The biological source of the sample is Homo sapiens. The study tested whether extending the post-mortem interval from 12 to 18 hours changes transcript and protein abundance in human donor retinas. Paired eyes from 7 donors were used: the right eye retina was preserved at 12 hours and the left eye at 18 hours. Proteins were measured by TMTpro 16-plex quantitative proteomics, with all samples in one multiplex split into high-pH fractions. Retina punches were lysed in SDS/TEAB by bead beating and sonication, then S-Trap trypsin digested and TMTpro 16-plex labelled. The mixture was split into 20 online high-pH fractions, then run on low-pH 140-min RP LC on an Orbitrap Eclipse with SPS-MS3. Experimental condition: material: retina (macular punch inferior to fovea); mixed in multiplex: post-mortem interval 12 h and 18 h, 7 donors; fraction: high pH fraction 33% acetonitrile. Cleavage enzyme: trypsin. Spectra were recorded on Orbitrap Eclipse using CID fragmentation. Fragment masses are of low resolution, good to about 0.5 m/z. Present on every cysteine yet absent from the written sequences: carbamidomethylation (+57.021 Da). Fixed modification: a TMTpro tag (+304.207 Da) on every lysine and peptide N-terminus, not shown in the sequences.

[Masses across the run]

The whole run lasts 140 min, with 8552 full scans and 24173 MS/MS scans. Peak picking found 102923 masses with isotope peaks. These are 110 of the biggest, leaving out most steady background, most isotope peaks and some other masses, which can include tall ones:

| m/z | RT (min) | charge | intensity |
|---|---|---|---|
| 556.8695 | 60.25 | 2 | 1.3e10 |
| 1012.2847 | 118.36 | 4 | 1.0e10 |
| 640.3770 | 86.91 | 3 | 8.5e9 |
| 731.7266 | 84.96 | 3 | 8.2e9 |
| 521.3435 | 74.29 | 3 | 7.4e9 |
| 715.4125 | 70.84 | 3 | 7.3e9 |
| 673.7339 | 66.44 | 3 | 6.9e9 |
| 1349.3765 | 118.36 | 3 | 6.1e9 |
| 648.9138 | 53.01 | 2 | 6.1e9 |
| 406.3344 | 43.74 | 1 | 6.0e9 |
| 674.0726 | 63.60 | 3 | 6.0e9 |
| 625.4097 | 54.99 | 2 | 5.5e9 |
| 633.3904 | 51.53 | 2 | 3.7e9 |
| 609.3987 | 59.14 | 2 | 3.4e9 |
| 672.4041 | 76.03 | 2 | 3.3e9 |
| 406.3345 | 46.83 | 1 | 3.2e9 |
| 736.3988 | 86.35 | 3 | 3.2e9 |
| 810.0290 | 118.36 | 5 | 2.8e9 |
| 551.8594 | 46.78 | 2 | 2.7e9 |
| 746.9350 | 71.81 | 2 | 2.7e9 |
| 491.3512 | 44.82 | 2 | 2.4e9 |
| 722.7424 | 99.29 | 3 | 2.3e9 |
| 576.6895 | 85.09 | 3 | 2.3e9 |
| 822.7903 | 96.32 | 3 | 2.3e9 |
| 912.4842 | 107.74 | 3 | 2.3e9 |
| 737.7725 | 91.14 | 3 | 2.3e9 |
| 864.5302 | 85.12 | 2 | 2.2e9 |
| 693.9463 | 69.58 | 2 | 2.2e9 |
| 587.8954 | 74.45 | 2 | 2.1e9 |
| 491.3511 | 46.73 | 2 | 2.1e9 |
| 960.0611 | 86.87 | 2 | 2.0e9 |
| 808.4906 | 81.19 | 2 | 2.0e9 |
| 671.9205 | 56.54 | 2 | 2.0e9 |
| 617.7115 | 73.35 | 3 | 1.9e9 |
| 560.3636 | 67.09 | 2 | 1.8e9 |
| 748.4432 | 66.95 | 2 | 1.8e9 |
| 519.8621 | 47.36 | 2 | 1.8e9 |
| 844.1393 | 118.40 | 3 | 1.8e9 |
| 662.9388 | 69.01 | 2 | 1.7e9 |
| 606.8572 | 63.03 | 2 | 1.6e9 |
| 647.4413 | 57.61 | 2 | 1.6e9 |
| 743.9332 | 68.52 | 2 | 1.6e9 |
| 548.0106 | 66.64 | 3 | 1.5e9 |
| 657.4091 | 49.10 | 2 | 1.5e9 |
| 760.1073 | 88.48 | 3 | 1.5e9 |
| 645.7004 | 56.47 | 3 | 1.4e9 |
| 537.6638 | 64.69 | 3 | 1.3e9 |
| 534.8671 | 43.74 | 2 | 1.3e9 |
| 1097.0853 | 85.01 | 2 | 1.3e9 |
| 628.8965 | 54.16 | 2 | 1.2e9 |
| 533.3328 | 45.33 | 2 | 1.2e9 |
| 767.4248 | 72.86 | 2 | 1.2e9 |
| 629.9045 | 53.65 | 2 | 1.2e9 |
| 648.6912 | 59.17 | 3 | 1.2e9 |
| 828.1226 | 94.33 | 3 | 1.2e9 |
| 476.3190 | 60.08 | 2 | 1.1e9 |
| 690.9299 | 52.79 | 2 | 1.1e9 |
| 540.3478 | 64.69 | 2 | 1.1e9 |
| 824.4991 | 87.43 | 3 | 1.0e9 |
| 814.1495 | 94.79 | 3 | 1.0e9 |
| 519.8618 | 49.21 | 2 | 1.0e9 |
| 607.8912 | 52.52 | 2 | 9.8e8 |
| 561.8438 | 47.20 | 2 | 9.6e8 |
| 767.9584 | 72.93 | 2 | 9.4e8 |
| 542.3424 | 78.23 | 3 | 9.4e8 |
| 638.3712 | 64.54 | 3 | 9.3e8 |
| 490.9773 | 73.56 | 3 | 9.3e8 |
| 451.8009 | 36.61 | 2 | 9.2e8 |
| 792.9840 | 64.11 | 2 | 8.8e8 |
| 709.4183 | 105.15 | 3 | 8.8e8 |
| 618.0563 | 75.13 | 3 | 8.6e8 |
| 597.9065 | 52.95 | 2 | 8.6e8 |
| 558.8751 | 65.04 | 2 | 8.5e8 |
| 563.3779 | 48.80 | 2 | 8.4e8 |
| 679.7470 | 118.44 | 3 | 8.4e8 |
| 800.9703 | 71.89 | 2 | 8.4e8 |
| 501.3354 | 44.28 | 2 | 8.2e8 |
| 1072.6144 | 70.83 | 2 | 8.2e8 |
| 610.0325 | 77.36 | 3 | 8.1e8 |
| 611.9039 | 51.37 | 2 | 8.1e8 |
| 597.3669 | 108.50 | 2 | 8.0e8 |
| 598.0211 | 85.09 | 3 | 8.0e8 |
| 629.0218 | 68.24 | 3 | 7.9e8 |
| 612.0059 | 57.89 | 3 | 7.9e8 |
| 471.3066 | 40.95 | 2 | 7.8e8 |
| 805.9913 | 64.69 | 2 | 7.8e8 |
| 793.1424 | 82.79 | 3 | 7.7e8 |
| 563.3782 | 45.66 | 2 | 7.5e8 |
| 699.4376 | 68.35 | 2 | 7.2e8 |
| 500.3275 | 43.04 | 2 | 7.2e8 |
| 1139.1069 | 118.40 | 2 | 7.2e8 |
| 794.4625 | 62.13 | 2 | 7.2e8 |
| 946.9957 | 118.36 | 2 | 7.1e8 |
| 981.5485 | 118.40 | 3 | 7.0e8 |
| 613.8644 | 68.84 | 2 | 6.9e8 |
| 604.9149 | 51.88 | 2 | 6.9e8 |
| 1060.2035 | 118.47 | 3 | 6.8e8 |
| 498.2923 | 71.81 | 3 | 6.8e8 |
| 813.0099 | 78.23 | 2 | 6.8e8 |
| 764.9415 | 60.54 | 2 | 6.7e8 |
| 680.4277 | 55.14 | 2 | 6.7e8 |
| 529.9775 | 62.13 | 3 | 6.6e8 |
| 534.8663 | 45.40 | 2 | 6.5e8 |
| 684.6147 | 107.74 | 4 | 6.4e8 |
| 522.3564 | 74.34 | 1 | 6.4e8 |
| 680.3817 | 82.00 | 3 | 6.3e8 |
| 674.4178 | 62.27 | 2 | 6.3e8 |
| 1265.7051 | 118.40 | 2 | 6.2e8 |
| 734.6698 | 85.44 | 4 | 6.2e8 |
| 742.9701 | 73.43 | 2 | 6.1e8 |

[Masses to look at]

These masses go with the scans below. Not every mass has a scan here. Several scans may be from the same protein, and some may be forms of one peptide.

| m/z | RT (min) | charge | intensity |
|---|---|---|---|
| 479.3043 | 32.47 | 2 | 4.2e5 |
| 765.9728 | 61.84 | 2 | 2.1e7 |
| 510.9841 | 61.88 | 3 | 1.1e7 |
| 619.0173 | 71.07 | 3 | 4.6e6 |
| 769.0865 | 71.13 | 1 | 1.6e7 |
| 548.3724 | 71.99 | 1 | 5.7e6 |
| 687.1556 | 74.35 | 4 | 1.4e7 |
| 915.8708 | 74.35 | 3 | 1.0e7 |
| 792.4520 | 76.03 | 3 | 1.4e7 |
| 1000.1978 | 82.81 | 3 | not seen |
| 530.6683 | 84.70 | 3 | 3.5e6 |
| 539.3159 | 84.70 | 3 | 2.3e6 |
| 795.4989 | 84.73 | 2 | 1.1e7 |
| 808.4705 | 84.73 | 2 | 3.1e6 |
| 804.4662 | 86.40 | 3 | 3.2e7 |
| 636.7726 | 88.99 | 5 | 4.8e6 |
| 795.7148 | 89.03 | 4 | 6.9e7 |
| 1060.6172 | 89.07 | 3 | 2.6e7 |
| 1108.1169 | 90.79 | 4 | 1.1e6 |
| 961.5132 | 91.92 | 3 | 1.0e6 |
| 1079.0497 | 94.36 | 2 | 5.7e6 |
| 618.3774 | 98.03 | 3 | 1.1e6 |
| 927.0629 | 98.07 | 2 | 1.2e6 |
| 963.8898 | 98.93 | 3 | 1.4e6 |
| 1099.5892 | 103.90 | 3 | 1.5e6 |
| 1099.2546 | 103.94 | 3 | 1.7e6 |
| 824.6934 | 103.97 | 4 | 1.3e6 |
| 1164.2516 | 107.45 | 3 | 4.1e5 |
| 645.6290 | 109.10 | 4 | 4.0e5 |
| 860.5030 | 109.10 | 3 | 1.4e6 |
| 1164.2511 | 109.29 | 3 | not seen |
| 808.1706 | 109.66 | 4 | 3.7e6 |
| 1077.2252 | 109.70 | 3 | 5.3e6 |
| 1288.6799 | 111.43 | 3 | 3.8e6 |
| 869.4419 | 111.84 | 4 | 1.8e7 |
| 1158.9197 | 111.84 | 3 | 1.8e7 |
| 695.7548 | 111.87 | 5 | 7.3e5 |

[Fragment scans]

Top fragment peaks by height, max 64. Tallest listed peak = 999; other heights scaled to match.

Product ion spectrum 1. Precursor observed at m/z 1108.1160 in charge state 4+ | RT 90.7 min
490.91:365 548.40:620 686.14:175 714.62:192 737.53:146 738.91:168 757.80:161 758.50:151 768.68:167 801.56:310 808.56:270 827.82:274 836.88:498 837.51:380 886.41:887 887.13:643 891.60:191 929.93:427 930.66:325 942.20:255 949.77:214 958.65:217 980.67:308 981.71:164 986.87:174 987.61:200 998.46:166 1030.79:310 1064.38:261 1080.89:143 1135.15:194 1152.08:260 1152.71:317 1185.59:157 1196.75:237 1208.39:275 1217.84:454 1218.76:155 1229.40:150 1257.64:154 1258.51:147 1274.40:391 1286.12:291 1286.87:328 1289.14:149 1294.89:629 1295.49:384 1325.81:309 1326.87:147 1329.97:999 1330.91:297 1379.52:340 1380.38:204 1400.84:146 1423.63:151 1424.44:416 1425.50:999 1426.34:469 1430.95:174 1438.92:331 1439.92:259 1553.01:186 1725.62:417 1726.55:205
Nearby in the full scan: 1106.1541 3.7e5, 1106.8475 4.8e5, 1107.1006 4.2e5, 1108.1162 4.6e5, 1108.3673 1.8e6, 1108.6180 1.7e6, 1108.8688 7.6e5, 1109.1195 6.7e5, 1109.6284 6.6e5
Putative peptide: KAPGFGGFGSSAVSGGSTAAMITETIIETDKPK (prob. 99%)
Protein: Coatomer subunit delta (ARCN1, P48444)
Marked peaks: 490.91 y3^2 | 548.40 y2 | 686.14 b8^2 | 714.62 b9^2 | 737.53 b1 | 757.80 b10^2 | 801.56 b11^2 | 808.56 b2 | 836.88 b12^2 | 886.41 b13^2 | 891.60 y10^2 | 929.93 b14^2 | 942.20 y11^2 | 958.65 b15^2 | 980.67 y3 | 981.71 y3 13C | 986.87 b16^2 | 1030.79 b17^2 | 1064.38 y13^2 | 1135.15 y15^2 | 1152.08 b20^2 | 1185.59 y16^2 | 1196.75 y5 | 1217.84 b21^2 | 1229.40 y17^2 | 1257.64 y18^2 | 1274.40 b22^2 | 1286.12 y19^2 | 1294.89 b31^3 | 1325.81 y6 | 1326.87 y6 13C | 1329.97 y20^2 | 1379.52 y21^2 | 1430.95 b25-H2O^2 | 1438.92 y7 | 1553.01 b27^2 | 1725.62 b30^2

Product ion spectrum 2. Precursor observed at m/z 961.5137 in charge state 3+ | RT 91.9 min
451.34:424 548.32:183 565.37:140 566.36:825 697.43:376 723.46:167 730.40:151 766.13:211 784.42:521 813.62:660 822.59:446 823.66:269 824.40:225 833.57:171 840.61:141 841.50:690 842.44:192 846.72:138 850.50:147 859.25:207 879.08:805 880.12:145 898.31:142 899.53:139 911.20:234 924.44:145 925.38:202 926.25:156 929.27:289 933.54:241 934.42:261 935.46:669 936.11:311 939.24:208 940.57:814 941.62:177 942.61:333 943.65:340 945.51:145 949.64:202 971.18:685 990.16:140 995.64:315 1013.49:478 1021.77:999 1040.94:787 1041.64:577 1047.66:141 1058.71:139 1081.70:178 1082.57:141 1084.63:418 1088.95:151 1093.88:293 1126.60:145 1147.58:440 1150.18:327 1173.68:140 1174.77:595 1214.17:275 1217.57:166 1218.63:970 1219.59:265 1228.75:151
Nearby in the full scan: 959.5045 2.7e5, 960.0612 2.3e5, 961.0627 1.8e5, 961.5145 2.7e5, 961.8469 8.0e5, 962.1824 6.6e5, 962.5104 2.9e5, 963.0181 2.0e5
Putative peptide: YVTTCAFAPNTLLLATGSMDK (prob. 99%)
Protein: WD repeat, SAM and U-box domain-containing protein 1 (WDSUB1, Q8N9V3)
Marked peaks: 451.34 y1 | 548.32 y2-H2O | 566.36 y2 | 697.43 y3 | 766.13 b11^2 | 784.42 y4 | 813.62 b12-H2O^2 | 822.59 b12^2 | 841.50 y5 | 842.44 y5 13C | 879.08 b13^2 | 935.46 b14^2 | 971.18 b15^2 | 1013.49 y7 | 1021.77 b16^2 | 1084.63 b18-H2O^2 | 1093.88 b18^2 | 1126.60 y8 | 1147.58 b7 | 1218.63 b8 | 1219.59 b8 13C

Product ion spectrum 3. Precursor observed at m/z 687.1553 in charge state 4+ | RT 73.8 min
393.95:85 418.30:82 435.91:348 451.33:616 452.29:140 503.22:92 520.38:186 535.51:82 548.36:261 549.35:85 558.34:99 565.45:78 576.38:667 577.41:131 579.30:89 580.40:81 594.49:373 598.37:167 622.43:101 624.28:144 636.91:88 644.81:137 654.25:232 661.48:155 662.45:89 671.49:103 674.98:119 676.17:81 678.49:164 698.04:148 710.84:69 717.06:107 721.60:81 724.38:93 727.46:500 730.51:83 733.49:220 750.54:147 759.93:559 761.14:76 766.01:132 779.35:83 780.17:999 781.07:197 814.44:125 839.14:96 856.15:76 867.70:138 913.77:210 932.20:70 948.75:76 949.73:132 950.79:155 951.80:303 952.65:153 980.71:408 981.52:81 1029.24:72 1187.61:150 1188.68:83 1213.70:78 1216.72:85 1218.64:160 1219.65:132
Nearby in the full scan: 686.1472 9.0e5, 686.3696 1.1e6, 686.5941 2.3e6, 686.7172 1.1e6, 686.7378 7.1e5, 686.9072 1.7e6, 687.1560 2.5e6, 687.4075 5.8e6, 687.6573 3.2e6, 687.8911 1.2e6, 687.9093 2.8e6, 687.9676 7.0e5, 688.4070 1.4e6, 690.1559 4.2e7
Putative peptide: LSALPPEGGKPYLESFK (prob. 99%)
Protein: Reticulon-4 (RTN4, Q9NQC3)
Marked peaks: 418.30 b1 | 451.33 y1 | 452.29 y1 13C | 535.51 b8^2 | 548.36 a3 | 558.34 b3-H2O | 576.38 b3 | 577.41 b3 13C | 594.49 y7^2 | 598.37 y2 | 654.25 y12^3 | 671.49 b4-H2O | 724.38 y14^3 | 780.17 b10^2 | 814.44 y4 | 839.14 y9^2 | 867.70 y10^2 | 932.20 y11^2 | 980.71 y12^2 | 1029.24 y13^2 | 1187.61 y7 | 1188.68 y7 13C

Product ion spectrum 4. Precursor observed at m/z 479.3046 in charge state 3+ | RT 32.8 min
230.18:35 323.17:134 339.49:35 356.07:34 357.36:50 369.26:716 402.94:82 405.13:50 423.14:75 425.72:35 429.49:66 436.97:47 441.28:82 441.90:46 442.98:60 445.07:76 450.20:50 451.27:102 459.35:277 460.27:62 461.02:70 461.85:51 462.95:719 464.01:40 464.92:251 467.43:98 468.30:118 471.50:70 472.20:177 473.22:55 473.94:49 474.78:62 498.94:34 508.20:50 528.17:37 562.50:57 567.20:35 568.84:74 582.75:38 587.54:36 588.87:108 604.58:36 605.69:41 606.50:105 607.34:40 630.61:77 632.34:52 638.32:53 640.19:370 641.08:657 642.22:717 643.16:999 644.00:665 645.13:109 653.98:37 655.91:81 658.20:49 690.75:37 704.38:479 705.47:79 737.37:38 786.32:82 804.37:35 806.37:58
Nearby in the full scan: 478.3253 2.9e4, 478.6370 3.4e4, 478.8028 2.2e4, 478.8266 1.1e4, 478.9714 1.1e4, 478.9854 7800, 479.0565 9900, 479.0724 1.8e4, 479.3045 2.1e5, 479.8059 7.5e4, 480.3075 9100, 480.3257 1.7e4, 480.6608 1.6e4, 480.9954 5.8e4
Putative peptide: unassigned

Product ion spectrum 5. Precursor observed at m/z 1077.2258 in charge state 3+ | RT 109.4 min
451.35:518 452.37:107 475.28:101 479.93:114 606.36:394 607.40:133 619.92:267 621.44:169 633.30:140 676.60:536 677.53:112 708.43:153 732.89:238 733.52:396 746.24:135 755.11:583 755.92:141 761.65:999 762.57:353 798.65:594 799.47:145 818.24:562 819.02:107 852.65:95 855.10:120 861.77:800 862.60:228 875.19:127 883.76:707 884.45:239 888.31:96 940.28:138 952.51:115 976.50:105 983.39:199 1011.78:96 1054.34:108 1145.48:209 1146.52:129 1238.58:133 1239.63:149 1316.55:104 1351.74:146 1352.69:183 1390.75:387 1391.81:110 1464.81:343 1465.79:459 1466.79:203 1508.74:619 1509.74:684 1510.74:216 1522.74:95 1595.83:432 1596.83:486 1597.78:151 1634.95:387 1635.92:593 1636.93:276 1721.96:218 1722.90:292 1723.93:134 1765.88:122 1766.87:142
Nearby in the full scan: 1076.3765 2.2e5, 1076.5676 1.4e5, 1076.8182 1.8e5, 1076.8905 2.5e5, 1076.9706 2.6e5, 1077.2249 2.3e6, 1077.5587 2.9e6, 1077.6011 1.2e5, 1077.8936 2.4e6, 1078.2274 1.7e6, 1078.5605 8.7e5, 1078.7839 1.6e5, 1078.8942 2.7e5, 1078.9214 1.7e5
Putative peptide: VAMPSWFDIIGLSPDSQEDESGIK (prob. 99%)
Protein: Acyl-protein thioesterase 1 (LYPLA1, O75608)
Marked peaks: 451.35 y1 | 452.37 y1 13C | 475.28 b2 | 606.36 b3 | 607.40 b3 13C | 619.92 b8^2 | 621.44 y3 | 676.60 b9^2 | 708.43 y4 | 732.89 b10^2 | 755.11 y11^2 | 761.65 b11^2 | 798.65 y12^2 | 818.24 b12^2 | 852.65 b13-H2O^2 | 855.10 y13^2 | 861.77 b13^2 | 883.76 y14^2 | 940.28 y15^2 | 952.51 y6 | 976.50 b6 | 1054.34 y17^2 | 1238.58 b8 | 1351.74 b9 | 1464.81 b10 | 1508.74 y11 | 1509.74 y11 13C | 1595.83 y12 | 1596.83 y12 13C | 1634.95 b12 | 1721.96 b13 | 1765.88 y14 | 1766.87 y14 13C

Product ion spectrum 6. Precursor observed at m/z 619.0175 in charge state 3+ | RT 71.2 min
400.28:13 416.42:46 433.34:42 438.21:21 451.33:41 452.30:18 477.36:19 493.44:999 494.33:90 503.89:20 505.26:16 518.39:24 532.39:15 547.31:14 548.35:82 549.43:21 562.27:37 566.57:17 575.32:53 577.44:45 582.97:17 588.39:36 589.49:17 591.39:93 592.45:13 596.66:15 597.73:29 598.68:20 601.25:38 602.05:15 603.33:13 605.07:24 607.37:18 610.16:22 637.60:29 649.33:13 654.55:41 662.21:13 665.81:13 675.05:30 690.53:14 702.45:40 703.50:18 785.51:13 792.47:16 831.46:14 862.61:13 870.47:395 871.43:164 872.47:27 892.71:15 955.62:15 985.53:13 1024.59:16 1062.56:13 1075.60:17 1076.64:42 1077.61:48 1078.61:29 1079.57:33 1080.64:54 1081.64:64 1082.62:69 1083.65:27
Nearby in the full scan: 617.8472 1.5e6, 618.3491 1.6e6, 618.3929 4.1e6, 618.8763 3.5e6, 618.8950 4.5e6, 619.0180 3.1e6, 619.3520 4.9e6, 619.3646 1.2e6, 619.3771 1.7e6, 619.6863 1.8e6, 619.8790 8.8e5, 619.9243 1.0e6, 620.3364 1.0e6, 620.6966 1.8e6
Putative peptide: SFYPAPGPWPK (prob. 90%)
Protein: Microtubule cross-linking factor 3 (MTCL3, Q5TF21)
Marked peaks: 433.34 y1-H2O | 451.33 y1 | 493.44 y6^2 | 548.35 y2 | 549.43 y2 13C | 577.44 y8^2 | 654.55 b9^2 | 702.45 b3 | 703.50 b3 13C | 870.47 b5 | 871.43 b5 13C

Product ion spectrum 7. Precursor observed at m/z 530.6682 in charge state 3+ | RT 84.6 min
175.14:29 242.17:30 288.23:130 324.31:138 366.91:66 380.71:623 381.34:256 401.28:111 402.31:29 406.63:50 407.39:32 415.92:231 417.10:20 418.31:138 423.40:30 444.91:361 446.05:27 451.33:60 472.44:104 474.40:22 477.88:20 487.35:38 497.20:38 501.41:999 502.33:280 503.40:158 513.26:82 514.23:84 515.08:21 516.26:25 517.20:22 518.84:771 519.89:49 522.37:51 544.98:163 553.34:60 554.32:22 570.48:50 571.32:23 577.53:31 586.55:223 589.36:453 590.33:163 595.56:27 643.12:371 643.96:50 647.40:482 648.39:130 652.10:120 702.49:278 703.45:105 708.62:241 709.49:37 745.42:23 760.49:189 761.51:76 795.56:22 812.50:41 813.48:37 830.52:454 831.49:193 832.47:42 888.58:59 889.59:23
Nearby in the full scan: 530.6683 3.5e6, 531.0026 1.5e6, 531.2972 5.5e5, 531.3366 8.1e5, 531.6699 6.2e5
Putative peptide: TQLIQLSTLLR (prob. 99%)
Protein: TBC1 domain family member 15 (TBC1D15, Q8TC07)
Marked peaks: 175.14 y1 | 288.23 y2 | 324.31 b3^2 | 380.71 b4^2 | 401.28 y3 | 402.31 y3 13C | 415.92 y7^2 | 444.91 b5^2 | 472.44 y8^2 | 501.41 b6^2 | 502.33 y4 | 544.98 b7^2 | 586.55 b8-H2O^2 | 589.36 y5 | 590.33 y5 13C | 643.12 b9-H2O^2 | 647.40 b3 | 648.39 b3 13C | 652.10 b9^2 | 702.49 y6 | 703.45 y6 13C | 708.62 b10^2 | 760.49 b4 | 761.51 b4 13C | 812.50 y7-H2O | 830.52 y7 | 831.49 y7 13C | 888.58 b5 | 889.59 b5 13C

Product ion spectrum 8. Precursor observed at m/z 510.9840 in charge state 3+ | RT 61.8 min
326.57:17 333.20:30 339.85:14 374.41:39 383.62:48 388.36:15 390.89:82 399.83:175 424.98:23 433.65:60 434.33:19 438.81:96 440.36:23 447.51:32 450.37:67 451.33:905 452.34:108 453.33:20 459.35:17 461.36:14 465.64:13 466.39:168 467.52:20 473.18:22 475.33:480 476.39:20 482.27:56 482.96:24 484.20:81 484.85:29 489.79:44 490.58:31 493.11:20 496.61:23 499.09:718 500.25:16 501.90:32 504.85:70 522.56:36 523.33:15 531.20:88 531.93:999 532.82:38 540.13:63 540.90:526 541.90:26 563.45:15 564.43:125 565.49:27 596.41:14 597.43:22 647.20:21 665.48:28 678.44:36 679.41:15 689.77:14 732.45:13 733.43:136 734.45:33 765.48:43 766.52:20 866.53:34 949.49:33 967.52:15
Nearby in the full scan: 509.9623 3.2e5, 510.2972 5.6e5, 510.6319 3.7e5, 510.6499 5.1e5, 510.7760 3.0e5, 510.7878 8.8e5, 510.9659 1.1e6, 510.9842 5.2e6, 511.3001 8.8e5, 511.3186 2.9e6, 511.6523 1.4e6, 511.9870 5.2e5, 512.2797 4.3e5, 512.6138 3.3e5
Putative peptide: YSPLTTLK (prob. 99%)
Protein: Retinol dehydrogenase 8 (RDH8, Q9NYR8)
Marked peaks: 451.33 y1 | 452.34 y1 13C | 475.33 b6-H2O^2 | 484.20 b6^2 | 531.93 b7-H2O^2 | 540.90 b7^2 | 564.43 y2 | 565.49 y2 13C | 665.48 y3 | 765.48 b4 | 866.53 b5

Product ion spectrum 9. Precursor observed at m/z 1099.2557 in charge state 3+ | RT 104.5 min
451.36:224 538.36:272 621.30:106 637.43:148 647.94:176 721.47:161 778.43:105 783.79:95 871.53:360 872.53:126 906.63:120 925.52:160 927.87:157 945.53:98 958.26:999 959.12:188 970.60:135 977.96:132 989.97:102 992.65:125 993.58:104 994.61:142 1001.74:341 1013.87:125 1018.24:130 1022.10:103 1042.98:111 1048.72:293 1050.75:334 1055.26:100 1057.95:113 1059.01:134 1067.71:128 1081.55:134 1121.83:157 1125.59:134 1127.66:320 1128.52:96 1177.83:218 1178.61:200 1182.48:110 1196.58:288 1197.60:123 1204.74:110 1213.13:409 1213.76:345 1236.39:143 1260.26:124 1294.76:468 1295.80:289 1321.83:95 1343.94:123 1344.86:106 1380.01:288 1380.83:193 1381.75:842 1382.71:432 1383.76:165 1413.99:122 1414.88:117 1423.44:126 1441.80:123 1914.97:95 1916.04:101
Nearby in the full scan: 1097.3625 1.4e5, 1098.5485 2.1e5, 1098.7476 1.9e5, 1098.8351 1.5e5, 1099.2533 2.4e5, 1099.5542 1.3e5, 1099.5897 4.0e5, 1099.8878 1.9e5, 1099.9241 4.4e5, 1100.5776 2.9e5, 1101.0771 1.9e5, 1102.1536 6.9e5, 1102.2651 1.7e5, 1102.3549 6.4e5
Putative peptide: SGSLEFSIAGQPNDFFPVQVSFVSK (prob. 99%)
Protein: Coatomer subunit delta (ARCN1, P48444)
Marked peaks: 451.36 y1 | 538.36 y2 | 637.43 y3 | 647.94 y9^2 | 721.47 y10^2 | 778.43 b5 | 871.53 y5 | 872.53 y5 13C | 925.52 b6 | 927.87 b15^2 | 958.26 y14^2 | 970.60 y6 | 992.65 b16-H2O^2 | 994.61 b7-H2O | 1001.74 b16^2 | 1022.10 y15^2 | 1050.75 y16^2 | 1125.59 b8 | 1196.58 b9 | 1197.60 b9 13C | 1213.13 b20^2 | 1294.76 y9 | 1295.80 y9 13C | 1380.01 b23^2 | 1381.75 b11 | 1382.71 b11 13C | 1423.44 b24^2 | 1441.80 y10 | 1914.97 y14 | 1916.04 y14 13C

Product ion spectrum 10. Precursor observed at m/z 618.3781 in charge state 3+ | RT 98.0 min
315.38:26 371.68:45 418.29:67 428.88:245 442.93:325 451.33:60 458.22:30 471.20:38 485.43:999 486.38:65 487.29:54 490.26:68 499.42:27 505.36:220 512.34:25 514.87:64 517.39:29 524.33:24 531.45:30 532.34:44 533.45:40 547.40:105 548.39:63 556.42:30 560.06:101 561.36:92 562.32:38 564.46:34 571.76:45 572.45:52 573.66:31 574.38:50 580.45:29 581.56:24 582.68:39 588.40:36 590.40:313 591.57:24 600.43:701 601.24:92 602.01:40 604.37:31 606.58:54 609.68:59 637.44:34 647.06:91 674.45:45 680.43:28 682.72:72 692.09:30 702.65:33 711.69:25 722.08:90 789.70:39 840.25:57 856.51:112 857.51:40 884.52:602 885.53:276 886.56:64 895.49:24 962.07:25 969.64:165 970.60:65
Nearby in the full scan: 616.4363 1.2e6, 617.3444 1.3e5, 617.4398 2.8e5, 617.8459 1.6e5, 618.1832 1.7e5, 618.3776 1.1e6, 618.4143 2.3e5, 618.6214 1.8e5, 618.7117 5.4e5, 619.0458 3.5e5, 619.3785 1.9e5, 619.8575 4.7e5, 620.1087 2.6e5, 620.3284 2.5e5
Putative peptide: GLGPLNIPLLADVTR (prob. 99%)
Protein: Peroxiredoxin-2 (PRDX2, P32119)
Marked peaks: 428.88 b6^2 | 442.93 y8^2 | 485.43 b7^2 | 490.26 y4 | 499.42 y9^2 | 532.34 b3 | 547.40 y10-H2O^2 | 556.42 y10^2 | 561.36 y5 | 562.32 y5 13C | 590.40 b9^2 | 647.06 b10^2 | 674.45 y6 | 856.51 b6 | 857.51 b6 13C | 884.52 y8 | 885.53 y8 13C | 969.64 b7 | 970.60 b7 13C

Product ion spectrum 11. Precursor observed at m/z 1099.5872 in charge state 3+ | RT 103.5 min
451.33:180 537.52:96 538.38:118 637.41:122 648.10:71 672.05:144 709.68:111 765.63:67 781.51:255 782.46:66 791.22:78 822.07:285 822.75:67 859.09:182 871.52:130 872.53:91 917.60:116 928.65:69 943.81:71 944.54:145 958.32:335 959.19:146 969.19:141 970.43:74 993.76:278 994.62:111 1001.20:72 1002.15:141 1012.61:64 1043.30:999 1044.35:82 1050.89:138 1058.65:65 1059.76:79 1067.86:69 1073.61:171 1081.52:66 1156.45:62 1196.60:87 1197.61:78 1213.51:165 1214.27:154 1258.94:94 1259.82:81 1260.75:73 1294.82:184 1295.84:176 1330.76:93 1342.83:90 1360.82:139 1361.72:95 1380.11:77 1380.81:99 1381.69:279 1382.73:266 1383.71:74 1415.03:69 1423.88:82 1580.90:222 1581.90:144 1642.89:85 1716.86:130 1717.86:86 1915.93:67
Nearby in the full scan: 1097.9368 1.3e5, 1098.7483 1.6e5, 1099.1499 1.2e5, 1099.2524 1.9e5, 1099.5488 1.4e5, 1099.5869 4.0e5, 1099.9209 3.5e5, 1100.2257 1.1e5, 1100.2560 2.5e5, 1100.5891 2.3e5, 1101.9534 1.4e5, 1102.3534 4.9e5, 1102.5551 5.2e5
Relative to scan 9, this peptide measures about 0.99 Da heavier. The peaks in common include scan 9's b23^2, y1, y2, y3, y5, y9, y9^2 and y14^2.
Putative peptide: SGSLEFSIAGQPN(+0.98)DFFPVQVSFVSK (prob. 70%); SGSLEFSIAGQ(+0.98)PNDFFPVQVSFVSK (prob. 10%); SGSLEFSIAGQPNDFFPVQVSFVSK with an M+1 precursor (prob. 10%)
Protein: Coatomer subunit delta (ARCN1, P48444)
Marked peaks (best match): 451.33 y1 | 538.38 y2 | 637.41 y3 | 648.10 y9^2 | 871.52 y5 | 872.53 y5 13C | 928.65 b15^2 | 958.32 y14^2 | 1002.15 b16^2 | 1012.61 b7 | 1050.89 b17^2 or y16^2 | 1081.52 y7-NH3 | 1196.60 b9 | 1213.51 b20^2 | 1294.82 y9 | 1295.84 y9 13C | 1330.76 b22^2 | 1380.11 b23^2 | 1381.69 b11 | 1382.73 b11 13C | 1423.88 b24^2 or y10-H2O | 1915.93 y14

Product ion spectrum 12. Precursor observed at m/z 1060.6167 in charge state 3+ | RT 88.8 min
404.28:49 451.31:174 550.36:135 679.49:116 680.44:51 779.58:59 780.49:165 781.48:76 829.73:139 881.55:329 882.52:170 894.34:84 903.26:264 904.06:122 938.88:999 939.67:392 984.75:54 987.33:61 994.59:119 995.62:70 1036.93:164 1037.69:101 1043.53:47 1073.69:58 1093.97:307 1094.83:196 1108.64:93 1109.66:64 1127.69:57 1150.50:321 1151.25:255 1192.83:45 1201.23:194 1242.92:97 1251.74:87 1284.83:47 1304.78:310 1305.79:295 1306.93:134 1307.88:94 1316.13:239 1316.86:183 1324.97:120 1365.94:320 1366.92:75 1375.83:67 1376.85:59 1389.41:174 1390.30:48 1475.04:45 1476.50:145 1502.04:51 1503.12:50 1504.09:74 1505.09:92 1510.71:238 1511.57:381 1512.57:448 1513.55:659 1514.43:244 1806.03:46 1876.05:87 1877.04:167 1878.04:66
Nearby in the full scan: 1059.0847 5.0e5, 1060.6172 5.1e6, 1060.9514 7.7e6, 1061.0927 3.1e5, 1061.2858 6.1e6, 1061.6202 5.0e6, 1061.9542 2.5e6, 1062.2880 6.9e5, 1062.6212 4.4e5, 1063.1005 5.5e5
Putative peptide: VETGILRPGMVVTFAPVNITTEVK (prob. 99%)
Protein: Elongation factor 1-alpha 2 (EEF1A2, Q05639)
Marked peaks: 404.28 b1 | 451.31 y1 | 550.36 y2 | 679.49 y3 | 680.44 y3 13C | 780.49 y4 | 781.48 y4 13C | 829.73 b13^2 | 881.55 y5 | 882.52 y5 13C | 903.26 b14^2 | 938.88 b15^2 | 987.33 b16^2 | 994.59 y6 | 995.62 y6 13C | 1036.93 b17^2 | 1073.69 b7 | 1093.97 b18^2 | 1108.64 y7 | 1109.66 y7 13C | 1150.50 b19^2 | 1304.78 y9 | 1305.79 y9 13C | 1316.13 b22^2 | 1375.83 y10 | 1376.85 y10 13C | 1876.05 b15

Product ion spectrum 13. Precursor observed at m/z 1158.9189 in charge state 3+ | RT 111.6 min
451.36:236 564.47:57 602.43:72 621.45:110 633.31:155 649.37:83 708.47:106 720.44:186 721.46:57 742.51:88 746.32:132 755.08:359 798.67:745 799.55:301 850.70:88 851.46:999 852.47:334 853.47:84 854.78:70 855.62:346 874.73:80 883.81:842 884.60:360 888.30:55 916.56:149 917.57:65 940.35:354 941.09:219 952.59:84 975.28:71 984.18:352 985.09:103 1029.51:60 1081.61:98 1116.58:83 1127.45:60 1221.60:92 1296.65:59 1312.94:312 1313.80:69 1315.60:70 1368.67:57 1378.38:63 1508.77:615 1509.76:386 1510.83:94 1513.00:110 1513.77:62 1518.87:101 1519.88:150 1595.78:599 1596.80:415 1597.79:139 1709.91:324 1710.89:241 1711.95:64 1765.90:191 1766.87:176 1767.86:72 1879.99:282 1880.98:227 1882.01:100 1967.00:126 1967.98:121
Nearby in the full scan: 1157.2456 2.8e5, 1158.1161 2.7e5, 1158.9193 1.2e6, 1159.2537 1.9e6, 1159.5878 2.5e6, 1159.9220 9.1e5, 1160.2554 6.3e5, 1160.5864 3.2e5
Against scan 5, this peptide measures about 245.08 Da heavier. Shared peaks include scan 5's y4, y6, y11, y11^2, y12, y12^2, y13^2 and y14. Shifted by that mass, divided by the ion's charge: that scan's b2 to 720.44 (b4 here), b3 to 851.46 (b5 here), b6 to 1221.60 (b8 here), b8^2 to 742.51 (b10^2 here), b10 to 1709.91 (b12 here).
Putative peptide: MNVAMPSWFDIIGLSPDSQEDESGIK (prob. 99%)
Protein: Acyl-protein thioesterase 1 (LYPLA1, O75608)
Marked peaks: 451.36 y1 | 564.47 y2 | 621.45 y3 | 649.37 b3 | 708.47 y4 | 720.44 b4 | 721.46 b4 13C | 742.51 b10^2 | 755.08 y11^2 | 798.67 y12^2 | 851.46 b5 | 852.47 b5 13C | 854.78 y13^2 | 883.81 y14^2 or b13^2 | 940.35 y15^2 or b14^2 | 952.59 y6 | 975.28 b15-H2O^2 | 984.18 b15^2 | 1081.61 y7 | 1127.45 y18^2 | 1221.60 b8 | 1296.65 y9 | 1312.94 y21^2 | 1368.67 b9 | 1378.38 y22^2 | 1508.77 y11 | 1509.76 y11 13C | 1513.00 b25^2 | 1595.78 y12 | 1709.91 b12 | 1710.89 b12 13C | 1765.90 y14 | 1879.99 b14 | 1880.98 b14 13C | 1967.00 b15 | 1967.98 b15 13C

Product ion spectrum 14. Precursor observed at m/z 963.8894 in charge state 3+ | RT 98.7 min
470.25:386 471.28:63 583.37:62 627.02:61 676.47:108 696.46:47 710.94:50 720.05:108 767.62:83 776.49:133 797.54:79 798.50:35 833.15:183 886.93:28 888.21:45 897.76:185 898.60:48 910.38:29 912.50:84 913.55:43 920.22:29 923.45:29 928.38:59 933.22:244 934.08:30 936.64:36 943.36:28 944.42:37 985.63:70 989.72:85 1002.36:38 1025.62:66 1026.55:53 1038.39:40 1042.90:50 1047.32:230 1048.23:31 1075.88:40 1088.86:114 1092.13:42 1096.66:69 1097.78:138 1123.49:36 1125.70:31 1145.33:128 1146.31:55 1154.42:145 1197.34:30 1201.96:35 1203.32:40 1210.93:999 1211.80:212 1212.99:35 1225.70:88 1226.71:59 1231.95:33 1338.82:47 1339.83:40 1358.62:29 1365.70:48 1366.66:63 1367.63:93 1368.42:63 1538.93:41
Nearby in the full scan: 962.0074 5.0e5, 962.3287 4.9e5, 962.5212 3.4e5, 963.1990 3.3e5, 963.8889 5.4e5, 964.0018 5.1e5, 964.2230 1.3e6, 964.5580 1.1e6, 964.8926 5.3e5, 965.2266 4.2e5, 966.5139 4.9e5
Putative peptide: KEGNASGVSLLEALDTILPPTR (prob. 99%)
Protein: Elongation factor 1-alpha 2 (EEF1A2, Q05639)
Marked peaks: 470.25 y4 | 471.28 y4 13C | 583.37 y5 | 627.02 b7^2 | 676.47 b8^2 | 696.46 y6 | 720.05 b9^2 | 767.62 b10-H2O^2 | 776.49 b10^2 | 797.54 y7 | 798.50 y7 13C | 833.15 b11^2 | 897.76 b12^2 | 912.50 y8 | 913.55 y8 13C | 933.22 b13^2 | 989.72 b14^2 | 1025.62 y9 | 1026.55 y9 13C | 1047.32 b15^2 | 1088.86 b16-H2O^2 | 1096.66 y10 | 1097.78 b16^2 | 1145.33 b17-H2O^2 | 1154.42 b17^2 | 1210.93 b18^2 | 1225.70 y11 | 1226.71 y11 13C | 1338.82 y12 | 1339.83 y12 13C | 1538.93 y14

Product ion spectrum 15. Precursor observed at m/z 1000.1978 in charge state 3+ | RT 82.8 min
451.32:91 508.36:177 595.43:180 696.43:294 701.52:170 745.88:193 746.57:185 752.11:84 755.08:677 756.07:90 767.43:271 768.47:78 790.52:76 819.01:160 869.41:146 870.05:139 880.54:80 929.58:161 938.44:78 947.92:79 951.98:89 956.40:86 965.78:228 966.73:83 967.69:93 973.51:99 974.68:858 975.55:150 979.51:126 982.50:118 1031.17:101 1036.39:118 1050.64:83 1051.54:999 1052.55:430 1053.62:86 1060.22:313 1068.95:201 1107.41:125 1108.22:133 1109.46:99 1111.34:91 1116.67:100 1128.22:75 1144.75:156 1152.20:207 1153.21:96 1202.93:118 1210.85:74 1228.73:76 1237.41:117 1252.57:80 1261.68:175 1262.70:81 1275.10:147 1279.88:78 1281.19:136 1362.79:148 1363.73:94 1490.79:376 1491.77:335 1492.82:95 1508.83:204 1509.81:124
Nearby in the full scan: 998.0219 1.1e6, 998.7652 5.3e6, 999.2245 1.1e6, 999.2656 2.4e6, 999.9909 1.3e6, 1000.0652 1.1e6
Putative peptide: LSSWCIPLTGAPNSDNTLATSGK (prob. 99%)
Protein: Peroxisome biogenesis factor 2 (PEX2, P28328)
Marked peaks: 451.32 y1 | 508.36 y2 | 595.43 y3 | 696.43 y4 | 745.88 b11^2 or y12-H2O^2 | 755.08 y12^2 | 767.43 y5 | 768.47 y5 13C | 790.52 y13^2 | 819.01 y14^2 | 869.41 y15^2 | 880.54 y6 | 938.44 b5 | 974.68 y17^2 | 1031.17 y18^2 | 1051.54 b6 | 1052.55 b6 13C | 1060.22 b17^2 | 1111.34 y19^2 | 1116.67 b18^2 | 1152.20 b19^2 | 1202.93 b20^2 | 1210.85 y9 | 1261.68 b8 | 1262.70 b8 13C | 1275.10 b22^2 | 1362.79 b9 | 1363.73 b9 13C | 1490.79 b11 | 1491.77 b11 13C | 1508.83 y12 | 1509.81 y12 13C

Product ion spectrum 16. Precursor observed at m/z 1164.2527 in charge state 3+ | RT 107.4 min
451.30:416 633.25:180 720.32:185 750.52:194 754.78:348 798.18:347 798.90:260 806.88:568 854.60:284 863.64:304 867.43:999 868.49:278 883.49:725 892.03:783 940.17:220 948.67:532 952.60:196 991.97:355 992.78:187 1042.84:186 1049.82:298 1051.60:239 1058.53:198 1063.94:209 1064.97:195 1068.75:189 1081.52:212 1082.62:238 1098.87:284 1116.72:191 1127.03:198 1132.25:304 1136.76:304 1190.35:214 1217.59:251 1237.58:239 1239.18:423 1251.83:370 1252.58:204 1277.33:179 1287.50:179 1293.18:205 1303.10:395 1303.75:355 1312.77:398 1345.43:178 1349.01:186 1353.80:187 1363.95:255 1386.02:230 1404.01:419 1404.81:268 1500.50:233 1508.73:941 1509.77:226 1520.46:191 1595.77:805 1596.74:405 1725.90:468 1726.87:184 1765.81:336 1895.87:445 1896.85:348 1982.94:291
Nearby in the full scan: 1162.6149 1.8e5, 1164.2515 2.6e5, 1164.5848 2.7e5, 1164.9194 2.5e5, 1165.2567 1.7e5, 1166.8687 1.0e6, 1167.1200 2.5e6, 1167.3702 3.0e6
Compared with scan 13, this peptide measures about 16.00 Da heavier. Shared peaks include scan 13's y1, y6, y7, y11, y11^2, y12, y14 and y21^2. Moved by the same mass, divided by the ion's charge: that scan's b5 to 867.43, b8 to 1237.58, b10^2 to 750.52, b12 to 1725.90, b14 to 1895.87.
Putative peptide: MNVAM(+15.99)PSWFDIIGLSPDSQEDESGIK (prob. 75%); M(+15.99)NVAMPSWFDIIGLSPDSQEDESGIK (prob. 15%)
Protein: Acyl-protein thioesterase 1 (LYPLA1, O75608)
Marked peaks (best match): 451.30 y1 | 720.32 b4 | 750.52 b10^2 | 754.78 y11^2 | 806.88 b11^2 | 867.43 b5 | 868.49 b5 13C | 883.49 y14^2 | 892.03 b13^2 | 940.17 y15^2 | 948.67 b14^2 | 952.60 y6 | 991.97 b15^2 | 1051.60 b7 | 1081.52 y7 | 1237.58 b8 | 1312.77 y21^2 | 1386.02 y22^2 | 1508.73 y11 | 1509.77 y11 13C | 1595.77 y12 | 1596.74 y12 13C | 1725.90 b12 | 1726.87 b12 13C | 1765.81 y14 | 1895.87 b14 | 1896.85 b14 13C | 1982.94 b15

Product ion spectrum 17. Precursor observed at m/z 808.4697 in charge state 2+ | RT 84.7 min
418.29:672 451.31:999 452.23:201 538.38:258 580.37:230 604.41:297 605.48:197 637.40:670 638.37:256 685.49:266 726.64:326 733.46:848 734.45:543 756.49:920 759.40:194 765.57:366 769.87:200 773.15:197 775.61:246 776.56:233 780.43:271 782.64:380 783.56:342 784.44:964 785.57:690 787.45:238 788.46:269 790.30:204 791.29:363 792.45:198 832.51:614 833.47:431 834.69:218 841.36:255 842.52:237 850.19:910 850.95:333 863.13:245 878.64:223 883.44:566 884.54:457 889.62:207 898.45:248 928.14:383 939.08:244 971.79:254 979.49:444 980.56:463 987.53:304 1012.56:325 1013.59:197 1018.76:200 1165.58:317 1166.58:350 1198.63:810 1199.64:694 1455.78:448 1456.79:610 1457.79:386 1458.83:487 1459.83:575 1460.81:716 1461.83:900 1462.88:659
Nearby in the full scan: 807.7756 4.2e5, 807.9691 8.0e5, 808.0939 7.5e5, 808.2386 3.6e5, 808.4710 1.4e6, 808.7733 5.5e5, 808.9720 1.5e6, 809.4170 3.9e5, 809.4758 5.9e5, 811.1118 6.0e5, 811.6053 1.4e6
Putative peptide: LWEVFGEK (prob. 99%)
Protein: Autophagy-related protein 16-1 (ATG16L1, Q676U5)
Marked peaks: 418.29 b1 | 451.31 y1 | 452.23 y1 13C | 580.37 y2 | 604.41 b2 | 637.40 y3 | 638.37 y3 13C | 733.46 b3 | 784.44 y4 | 832.51 b4 | 883.44 y5 | 979.49 b5 | 1012.56 y6 | 1013.59 y6 13C | 1165.58 b7 | 1198.63 y7 | 1199.64 y7 13C

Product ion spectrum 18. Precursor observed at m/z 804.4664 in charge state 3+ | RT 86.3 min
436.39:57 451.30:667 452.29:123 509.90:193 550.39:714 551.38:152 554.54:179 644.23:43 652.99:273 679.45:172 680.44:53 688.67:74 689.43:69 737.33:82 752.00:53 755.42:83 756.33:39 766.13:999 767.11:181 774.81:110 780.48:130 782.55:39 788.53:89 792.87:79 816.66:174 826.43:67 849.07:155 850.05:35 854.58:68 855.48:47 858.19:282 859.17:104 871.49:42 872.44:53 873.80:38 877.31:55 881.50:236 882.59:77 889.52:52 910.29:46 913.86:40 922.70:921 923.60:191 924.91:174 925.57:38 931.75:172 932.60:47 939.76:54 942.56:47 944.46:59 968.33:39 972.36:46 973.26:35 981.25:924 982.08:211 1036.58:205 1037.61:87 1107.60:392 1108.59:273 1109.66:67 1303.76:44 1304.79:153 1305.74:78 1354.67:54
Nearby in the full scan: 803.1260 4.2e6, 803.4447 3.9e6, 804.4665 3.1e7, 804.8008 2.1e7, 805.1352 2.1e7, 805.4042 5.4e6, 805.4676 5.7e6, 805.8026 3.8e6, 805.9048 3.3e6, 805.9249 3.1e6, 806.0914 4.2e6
Against scan 12, this peptide measures about 768.45 Da lighter. Recurring here: scan 12's y1, y2, y3, y4, y5 and y9. Moved by the same mass, divided by the ion's charge: that scan's b15 to 1107.60 (b8 here), b15^2 to 554.54 (b8^2 here), b19^2 to 766.13 (b12^2 here), b22^2 to 931.75 (b15^2 here).
Putative peptide: PGMVVTFAPVNITTEVK (prob. 99%)
Protein: Elongation factor 1-alpha 2 (EEF1A2, Q05639)
Marked peaks: 451.30 y1 | 452.29 y1 13C | 550.39 y2 | 551.38 y2 13C | 554.54 b8^2 | 652.99 y9^2 | 679.45 y3 | 680.44 y3 13C | 689.43 b4 | 766.13 b12^2 | 780.48 y4 | 788.53 b5 | 816.66 b13^2 | 858.19 b14-H2O^2 | 871.49 b6-H2O | 881.50 y5 | 882.59 y5 13C | 889.52 b6 | 922.70 b15-H2O^2 | 931.75 b15^2 | 981.25 b16^2 | 1036.58 b7 | 1037.61 b7 13C | 1107.60 b8 | 1303.76 b10 | 1304.79 y9 | 1305.74 y9 13C

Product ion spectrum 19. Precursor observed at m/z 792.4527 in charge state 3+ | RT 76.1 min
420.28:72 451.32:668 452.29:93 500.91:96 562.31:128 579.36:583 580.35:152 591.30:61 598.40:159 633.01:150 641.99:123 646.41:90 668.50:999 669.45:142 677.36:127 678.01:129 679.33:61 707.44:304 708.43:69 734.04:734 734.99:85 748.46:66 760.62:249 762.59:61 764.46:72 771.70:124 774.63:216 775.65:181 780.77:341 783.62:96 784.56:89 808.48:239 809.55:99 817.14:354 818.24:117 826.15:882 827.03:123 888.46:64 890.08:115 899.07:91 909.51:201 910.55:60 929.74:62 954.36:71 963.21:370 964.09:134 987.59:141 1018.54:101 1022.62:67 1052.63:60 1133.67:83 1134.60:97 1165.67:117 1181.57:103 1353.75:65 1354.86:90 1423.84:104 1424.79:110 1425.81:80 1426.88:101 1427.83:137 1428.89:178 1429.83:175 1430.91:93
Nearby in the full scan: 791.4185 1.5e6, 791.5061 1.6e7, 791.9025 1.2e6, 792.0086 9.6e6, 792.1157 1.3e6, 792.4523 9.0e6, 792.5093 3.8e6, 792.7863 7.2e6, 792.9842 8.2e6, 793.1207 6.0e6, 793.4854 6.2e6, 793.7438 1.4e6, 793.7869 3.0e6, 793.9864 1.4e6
Putative peptide: SQGGALSLYTALTTQQK (prob. 99%)
Protein: Acyl-protein thioesterase 1 (LYPLA1, O75608)
Marked peaks: 451.32 y1 | 452.29 y1 13C | 500.91 b8-H2O^2 | 562.31 y2-NH3 | 579.36 y2 | 580.35 y2 13C | 591.30 b9^2 | 633.01 b10-H2O^2 | 641.99 b10^2 | 668.50 b11-H2O^2 | 677.36 b11^2 or a5 | 679.33 y9^2 | 707.44 y3 | 708.43 y3 13C | 734.04 b12^2 | 808.48 y4 | 809.55 y4 13C | 826.15 b14-H2O^2 | 888.46 b7-NH3 | 890.08 b15-H2O^2 | 899.07 b15^2 | 909.51 y5 | 910.55 y5 13C | 963.21 b16^2 | 1018.54 b8 | 1022.62 y6 | 1181.57 b9 | 1353.75 b11

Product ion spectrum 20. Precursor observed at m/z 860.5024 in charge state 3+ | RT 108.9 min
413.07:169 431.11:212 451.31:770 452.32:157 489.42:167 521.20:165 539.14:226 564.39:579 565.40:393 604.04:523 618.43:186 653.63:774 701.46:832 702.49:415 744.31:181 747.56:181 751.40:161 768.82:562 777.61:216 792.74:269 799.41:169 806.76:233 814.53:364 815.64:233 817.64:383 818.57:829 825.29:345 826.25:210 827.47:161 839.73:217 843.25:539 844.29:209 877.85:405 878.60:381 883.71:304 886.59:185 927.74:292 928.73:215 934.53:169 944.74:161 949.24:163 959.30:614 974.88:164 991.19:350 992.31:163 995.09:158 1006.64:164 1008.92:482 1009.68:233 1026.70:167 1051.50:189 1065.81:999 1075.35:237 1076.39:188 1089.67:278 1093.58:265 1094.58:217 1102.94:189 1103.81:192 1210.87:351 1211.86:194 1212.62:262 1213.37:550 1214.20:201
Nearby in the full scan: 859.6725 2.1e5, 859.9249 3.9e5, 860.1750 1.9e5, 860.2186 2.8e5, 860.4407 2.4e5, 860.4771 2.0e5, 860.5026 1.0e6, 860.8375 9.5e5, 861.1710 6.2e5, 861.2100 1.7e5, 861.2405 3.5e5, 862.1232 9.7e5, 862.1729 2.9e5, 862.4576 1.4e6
Putative peptide: AIESGDTDLVFTVLLHLK (prob. 99%)
Protein: Vacuolar protein sorting-associated protein 16 homolog (VPS16, Q9H269)
Marked peaks: 451.31 y1 | 452.32 y1 13C | 489.42 b2 | 564.39 y2 | 604.04 b9^2 | 618.43 b3 | 653.63 b10^2 | 701.46 y3 | 702.49 y3 13C | 777.61 b12^2 | 814.53 y4 | 815.64 y4 13C | 883.71 b14^2 | 927.74 y5 | 928.73 y5 13C | 1008.92 b16^2 | 1026.70 y6 | 1093.58 b8 or y17-H2O^2 | 1102.94 y17^2

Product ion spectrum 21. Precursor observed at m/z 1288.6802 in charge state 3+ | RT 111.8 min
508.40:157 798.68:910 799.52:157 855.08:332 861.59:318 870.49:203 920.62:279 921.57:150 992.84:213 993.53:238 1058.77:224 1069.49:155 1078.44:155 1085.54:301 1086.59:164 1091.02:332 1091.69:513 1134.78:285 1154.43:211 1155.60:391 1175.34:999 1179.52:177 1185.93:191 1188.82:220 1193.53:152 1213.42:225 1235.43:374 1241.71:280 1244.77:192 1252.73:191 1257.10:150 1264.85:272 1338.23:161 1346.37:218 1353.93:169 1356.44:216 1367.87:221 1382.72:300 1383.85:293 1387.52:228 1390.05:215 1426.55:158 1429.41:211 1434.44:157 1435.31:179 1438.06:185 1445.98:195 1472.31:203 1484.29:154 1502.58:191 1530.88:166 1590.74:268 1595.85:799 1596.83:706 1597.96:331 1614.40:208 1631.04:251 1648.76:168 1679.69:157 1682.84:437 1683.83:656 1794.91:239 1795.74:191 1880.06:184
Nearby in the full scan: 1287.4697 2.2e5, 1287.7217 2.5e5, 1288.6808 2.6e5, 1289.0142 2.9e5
Putative peptide: FGGQLLSFDIGDQPVFEIPLSNVSQCTTGK with an M+1 precursor (prob. 80%)
Protein: FACT complex subunit SSRP1 (SSRP1, Q08945), if the peptide is right
Marked peaks: 508.40 y2 | 798.68 y12^2 | 855.08 y13^2 | 870.49 y5 | 920.62 b6 | 921.57 b6 13C | 1078.44 b17^2 | 1085.54 y7 | 1086.59 y7 13C | 1091.02 y17^2 | 1134.78 b18^2 | 1155.60 y18^2 | 1252.73 b9-NH3 | 1346.37 y22-H2O^2 | 1382.72 b10 | 1383.85 b10 13C | 1390.05 b23^2 | 1472.31 y24^2 | 1595.85 y12 | 1596.83 y12 13C | 1682.84 b13

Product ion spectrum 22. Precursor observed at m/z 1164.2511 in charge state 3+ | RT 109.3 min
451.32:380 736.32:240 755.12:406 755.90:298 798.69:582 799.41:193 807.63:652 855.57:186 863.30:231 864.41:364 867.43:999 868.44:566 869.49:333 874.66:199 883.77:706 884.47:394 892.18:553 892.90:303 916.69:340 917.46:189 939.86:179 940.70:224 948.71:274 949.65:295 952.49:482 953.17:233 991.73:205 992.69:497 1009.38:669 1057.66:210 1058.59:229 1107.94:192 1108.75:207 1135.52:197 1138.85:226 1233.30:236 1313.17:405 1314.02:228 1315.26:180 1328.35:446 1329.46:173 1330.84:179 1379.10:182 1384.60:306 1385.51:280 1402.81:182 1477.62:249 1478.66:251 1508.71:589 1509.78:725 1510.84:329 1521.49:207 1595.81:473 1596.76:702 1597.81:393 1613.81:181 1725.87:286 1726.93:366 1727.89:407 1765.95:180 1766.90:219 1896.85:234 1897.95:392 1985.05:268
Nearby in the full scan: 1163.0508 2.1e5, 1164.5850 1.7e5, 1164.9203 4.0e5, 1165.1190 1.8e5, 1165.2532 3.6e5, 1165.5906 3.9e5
Relative to scan 13, this peptide measures about 16.00 Da heavier. The peaks in common include that scan's y1, y6, y11, y11^2, y12 and y14. Moved by the same mass: that scan's b4 to 736.32, b5 to 867.43, b9 to 1384.60, b12 to 1725.87.
Putative peptide: M(+15.99)NVAMPSWFDIIGLSPDSQEDESGIK (prob. 80%); MNVAM(+15.99)PSWFDIIGLSPDSQEDESGIK (prob. 10%)
Protein: Acyl-protein thioesterase 1 (LYPLA1, O75608)
Marked peaks (best match): 451.32 y1 | 736.32 b4 | 755.12 y11^2 | 867.43 b5 | 868.44 b5 13C | 874.66 y14-H2O^2 | 883.77 y14^2 | 892.18 b13^2 | 939.86 y15^2 or b14-H2O^2 | 948.71 b14^2 | 952.49 y6 | 1384.60 b9 | 1385.51 b9 13C | 1508.71 y11 | 1595.81 y12 | 1725.87 b12 | 1726.93 b12 13C | 1765.95 y14 | 1766.90 y14 13C

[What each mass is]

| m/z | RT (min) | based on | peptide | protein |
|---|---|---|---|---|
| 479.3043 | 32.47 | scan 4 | unknown | - |
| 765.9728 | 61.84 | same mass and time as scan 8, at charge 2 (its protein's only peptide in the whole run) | YSPLTTLK | RDH8 (rests on one peptide) |
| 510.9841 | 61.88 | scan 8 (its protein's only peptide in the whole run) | YSPLTTLK | RDH8 (rests on one peptide) |
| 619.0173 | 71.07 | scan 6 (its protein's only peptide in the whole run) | SFYPAPGPWPK | MTCL3 (rests on one peptide) |
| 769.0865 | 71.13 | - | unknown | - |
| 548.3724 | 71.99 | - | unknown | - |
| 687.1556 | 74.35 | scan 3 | LSALPPEGGKPYLESFK | RTN4 |
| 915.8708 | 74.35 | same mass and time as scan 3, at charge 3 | LSALPPEGGKPYLESFK | RTN4 |
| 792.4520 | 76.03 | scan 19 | SQGGALSLYTALTTQQK | LYPLA1 |
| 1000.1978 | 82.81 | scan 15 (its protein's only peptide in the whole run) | LSSWCIPLTGAPNSDNTLATSGK | PEX2 (rests on one peptide) |
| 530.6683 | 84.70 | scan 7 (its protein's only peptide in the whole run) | TQLIQLSTLLR | TBC1D15 (rests on one peptide) |
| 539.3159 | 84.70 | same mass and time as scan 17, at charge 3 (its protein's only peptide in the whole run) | LWEVFGEK | ATG16L1 (rests on one peptide) |
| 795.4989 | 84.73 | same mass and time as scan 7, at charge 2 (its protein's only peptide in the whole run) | TQLIQLSTLLR | TBC1D15 (rests on one peptide) |
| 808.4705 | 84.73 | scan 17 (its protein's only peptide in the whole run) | LWEVFGEK | ATG16L1 (rests on one peptide) |
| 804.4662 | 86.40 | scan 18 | PGMVVTFAPVNITTEVK | EEF1A2 |
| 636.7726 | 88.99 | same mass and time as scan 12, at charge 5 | VETGILRPGMVVTFAPVNITTEVK | EEF1A2 |
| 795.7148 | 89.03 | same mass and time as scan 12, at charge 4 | VETGILRPGMVVTFAPVNITTEVK | EEF1A2 |
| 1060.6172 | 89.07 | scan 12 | VETGILRPGMVVTFAPVNITTEVK | EEF1A2 |
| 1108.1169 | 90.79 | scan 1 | KAPGFGGFGSSAVSGGSTAAMITETIIETDKPK | ARCN1 |
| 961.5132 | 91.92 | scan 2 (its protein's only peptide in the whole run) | YVTTCAFAPNTLLLATGSMDK | WDSUB1 (rests on one peptide) |
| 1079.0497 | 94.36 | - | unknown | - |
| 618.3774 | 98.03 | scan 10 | GLGPLNIPLLADVTR | PRDX2 |
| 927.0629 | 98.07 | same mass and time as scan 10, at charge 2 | GLGPLNIPLLADVTR | PRDX2 |
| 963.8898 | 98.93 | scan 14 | KEGNASGVSLLEALDTILPPTR | EEF1A2 |
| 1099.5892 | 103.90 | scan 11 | SGSLEFSIAGQPN(+0.98)DFFPVQVSFVSK (modification uncertain) | ARCN1 |
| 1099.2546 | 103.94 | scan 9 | SGSLEFSIAGQPNDFFPVQVSFVSK | ARCN1 |
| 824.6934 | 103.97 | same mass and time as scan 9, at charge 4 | SGSLEFSIAGQPNDFFPVQVSFVSK | ARCN1 |
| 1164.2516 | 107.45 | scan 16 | MNVAM(+15.99)PSWFDIIGLSPDSQEDESGIK (site uncertain) | LYPLA1 |
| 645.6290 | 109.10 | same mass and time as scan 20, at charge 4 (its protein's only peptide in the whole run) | AIESGDTDLVFTVLLHLK | VPS16 (rests on one peptide) |
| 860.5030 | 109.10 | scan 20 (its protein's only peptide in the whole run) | AIESGDTDLVFTVLLHLK | VPS16 (rests on one peptide) |
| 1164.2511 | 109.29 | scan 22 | M(+15.99)NVAMPSWFDIIGLSPDSQEDESGIK (site uncertain) | LYPLA1 |
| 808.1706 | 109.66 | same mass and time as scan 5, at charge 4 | VAMPSWFDIIGLSPDSQEDESGIK | LYPLA1 |
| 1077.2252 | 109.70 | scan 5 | VAMPSWFDIIGLSPDSQEDESGIK | LYPLA1 |
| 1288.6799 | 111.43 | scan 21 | FGGQLLSFDIGDQPVFEIPLSNVSQCTTGK with an M+1 precursor (uncertain) | SSRP1, if the peptide is right |
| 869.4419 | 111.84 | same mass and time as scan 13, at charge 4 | MNVAMPSWFDIIGLSPDSQEDESGIK | LYPLA1 |
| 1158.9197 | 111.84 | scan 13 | MNVAMPSWFDIIGLSPDSQEDESGIK | LYPLA1 |
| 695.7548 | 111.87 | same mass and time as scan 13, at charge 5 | MNVAMPSWFDIIGLSPDSQEDESGIK | LYPLA1 |

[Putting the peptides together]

- Scans 1, 9 and 11: 2 peptides of Coatomer subunit delta (ARCN1, P48444). These scans cover residues 179-211 and 451-475 of its 511 residues.
- Scans 5, 13, 16, 19 and 22: 3 peptides of Acyl-protein thioesterase 1 (LYPLA1, O75608). These scans cover residues 65-90 and 119-135 of its 230 residues.
- Scans 12, 14 and 18: 3 peptides of Elongation factor 1-alpha 2 (EEF1A2, Q05639). These scans cover residues 219-240 and 267-290 of its 463 residues.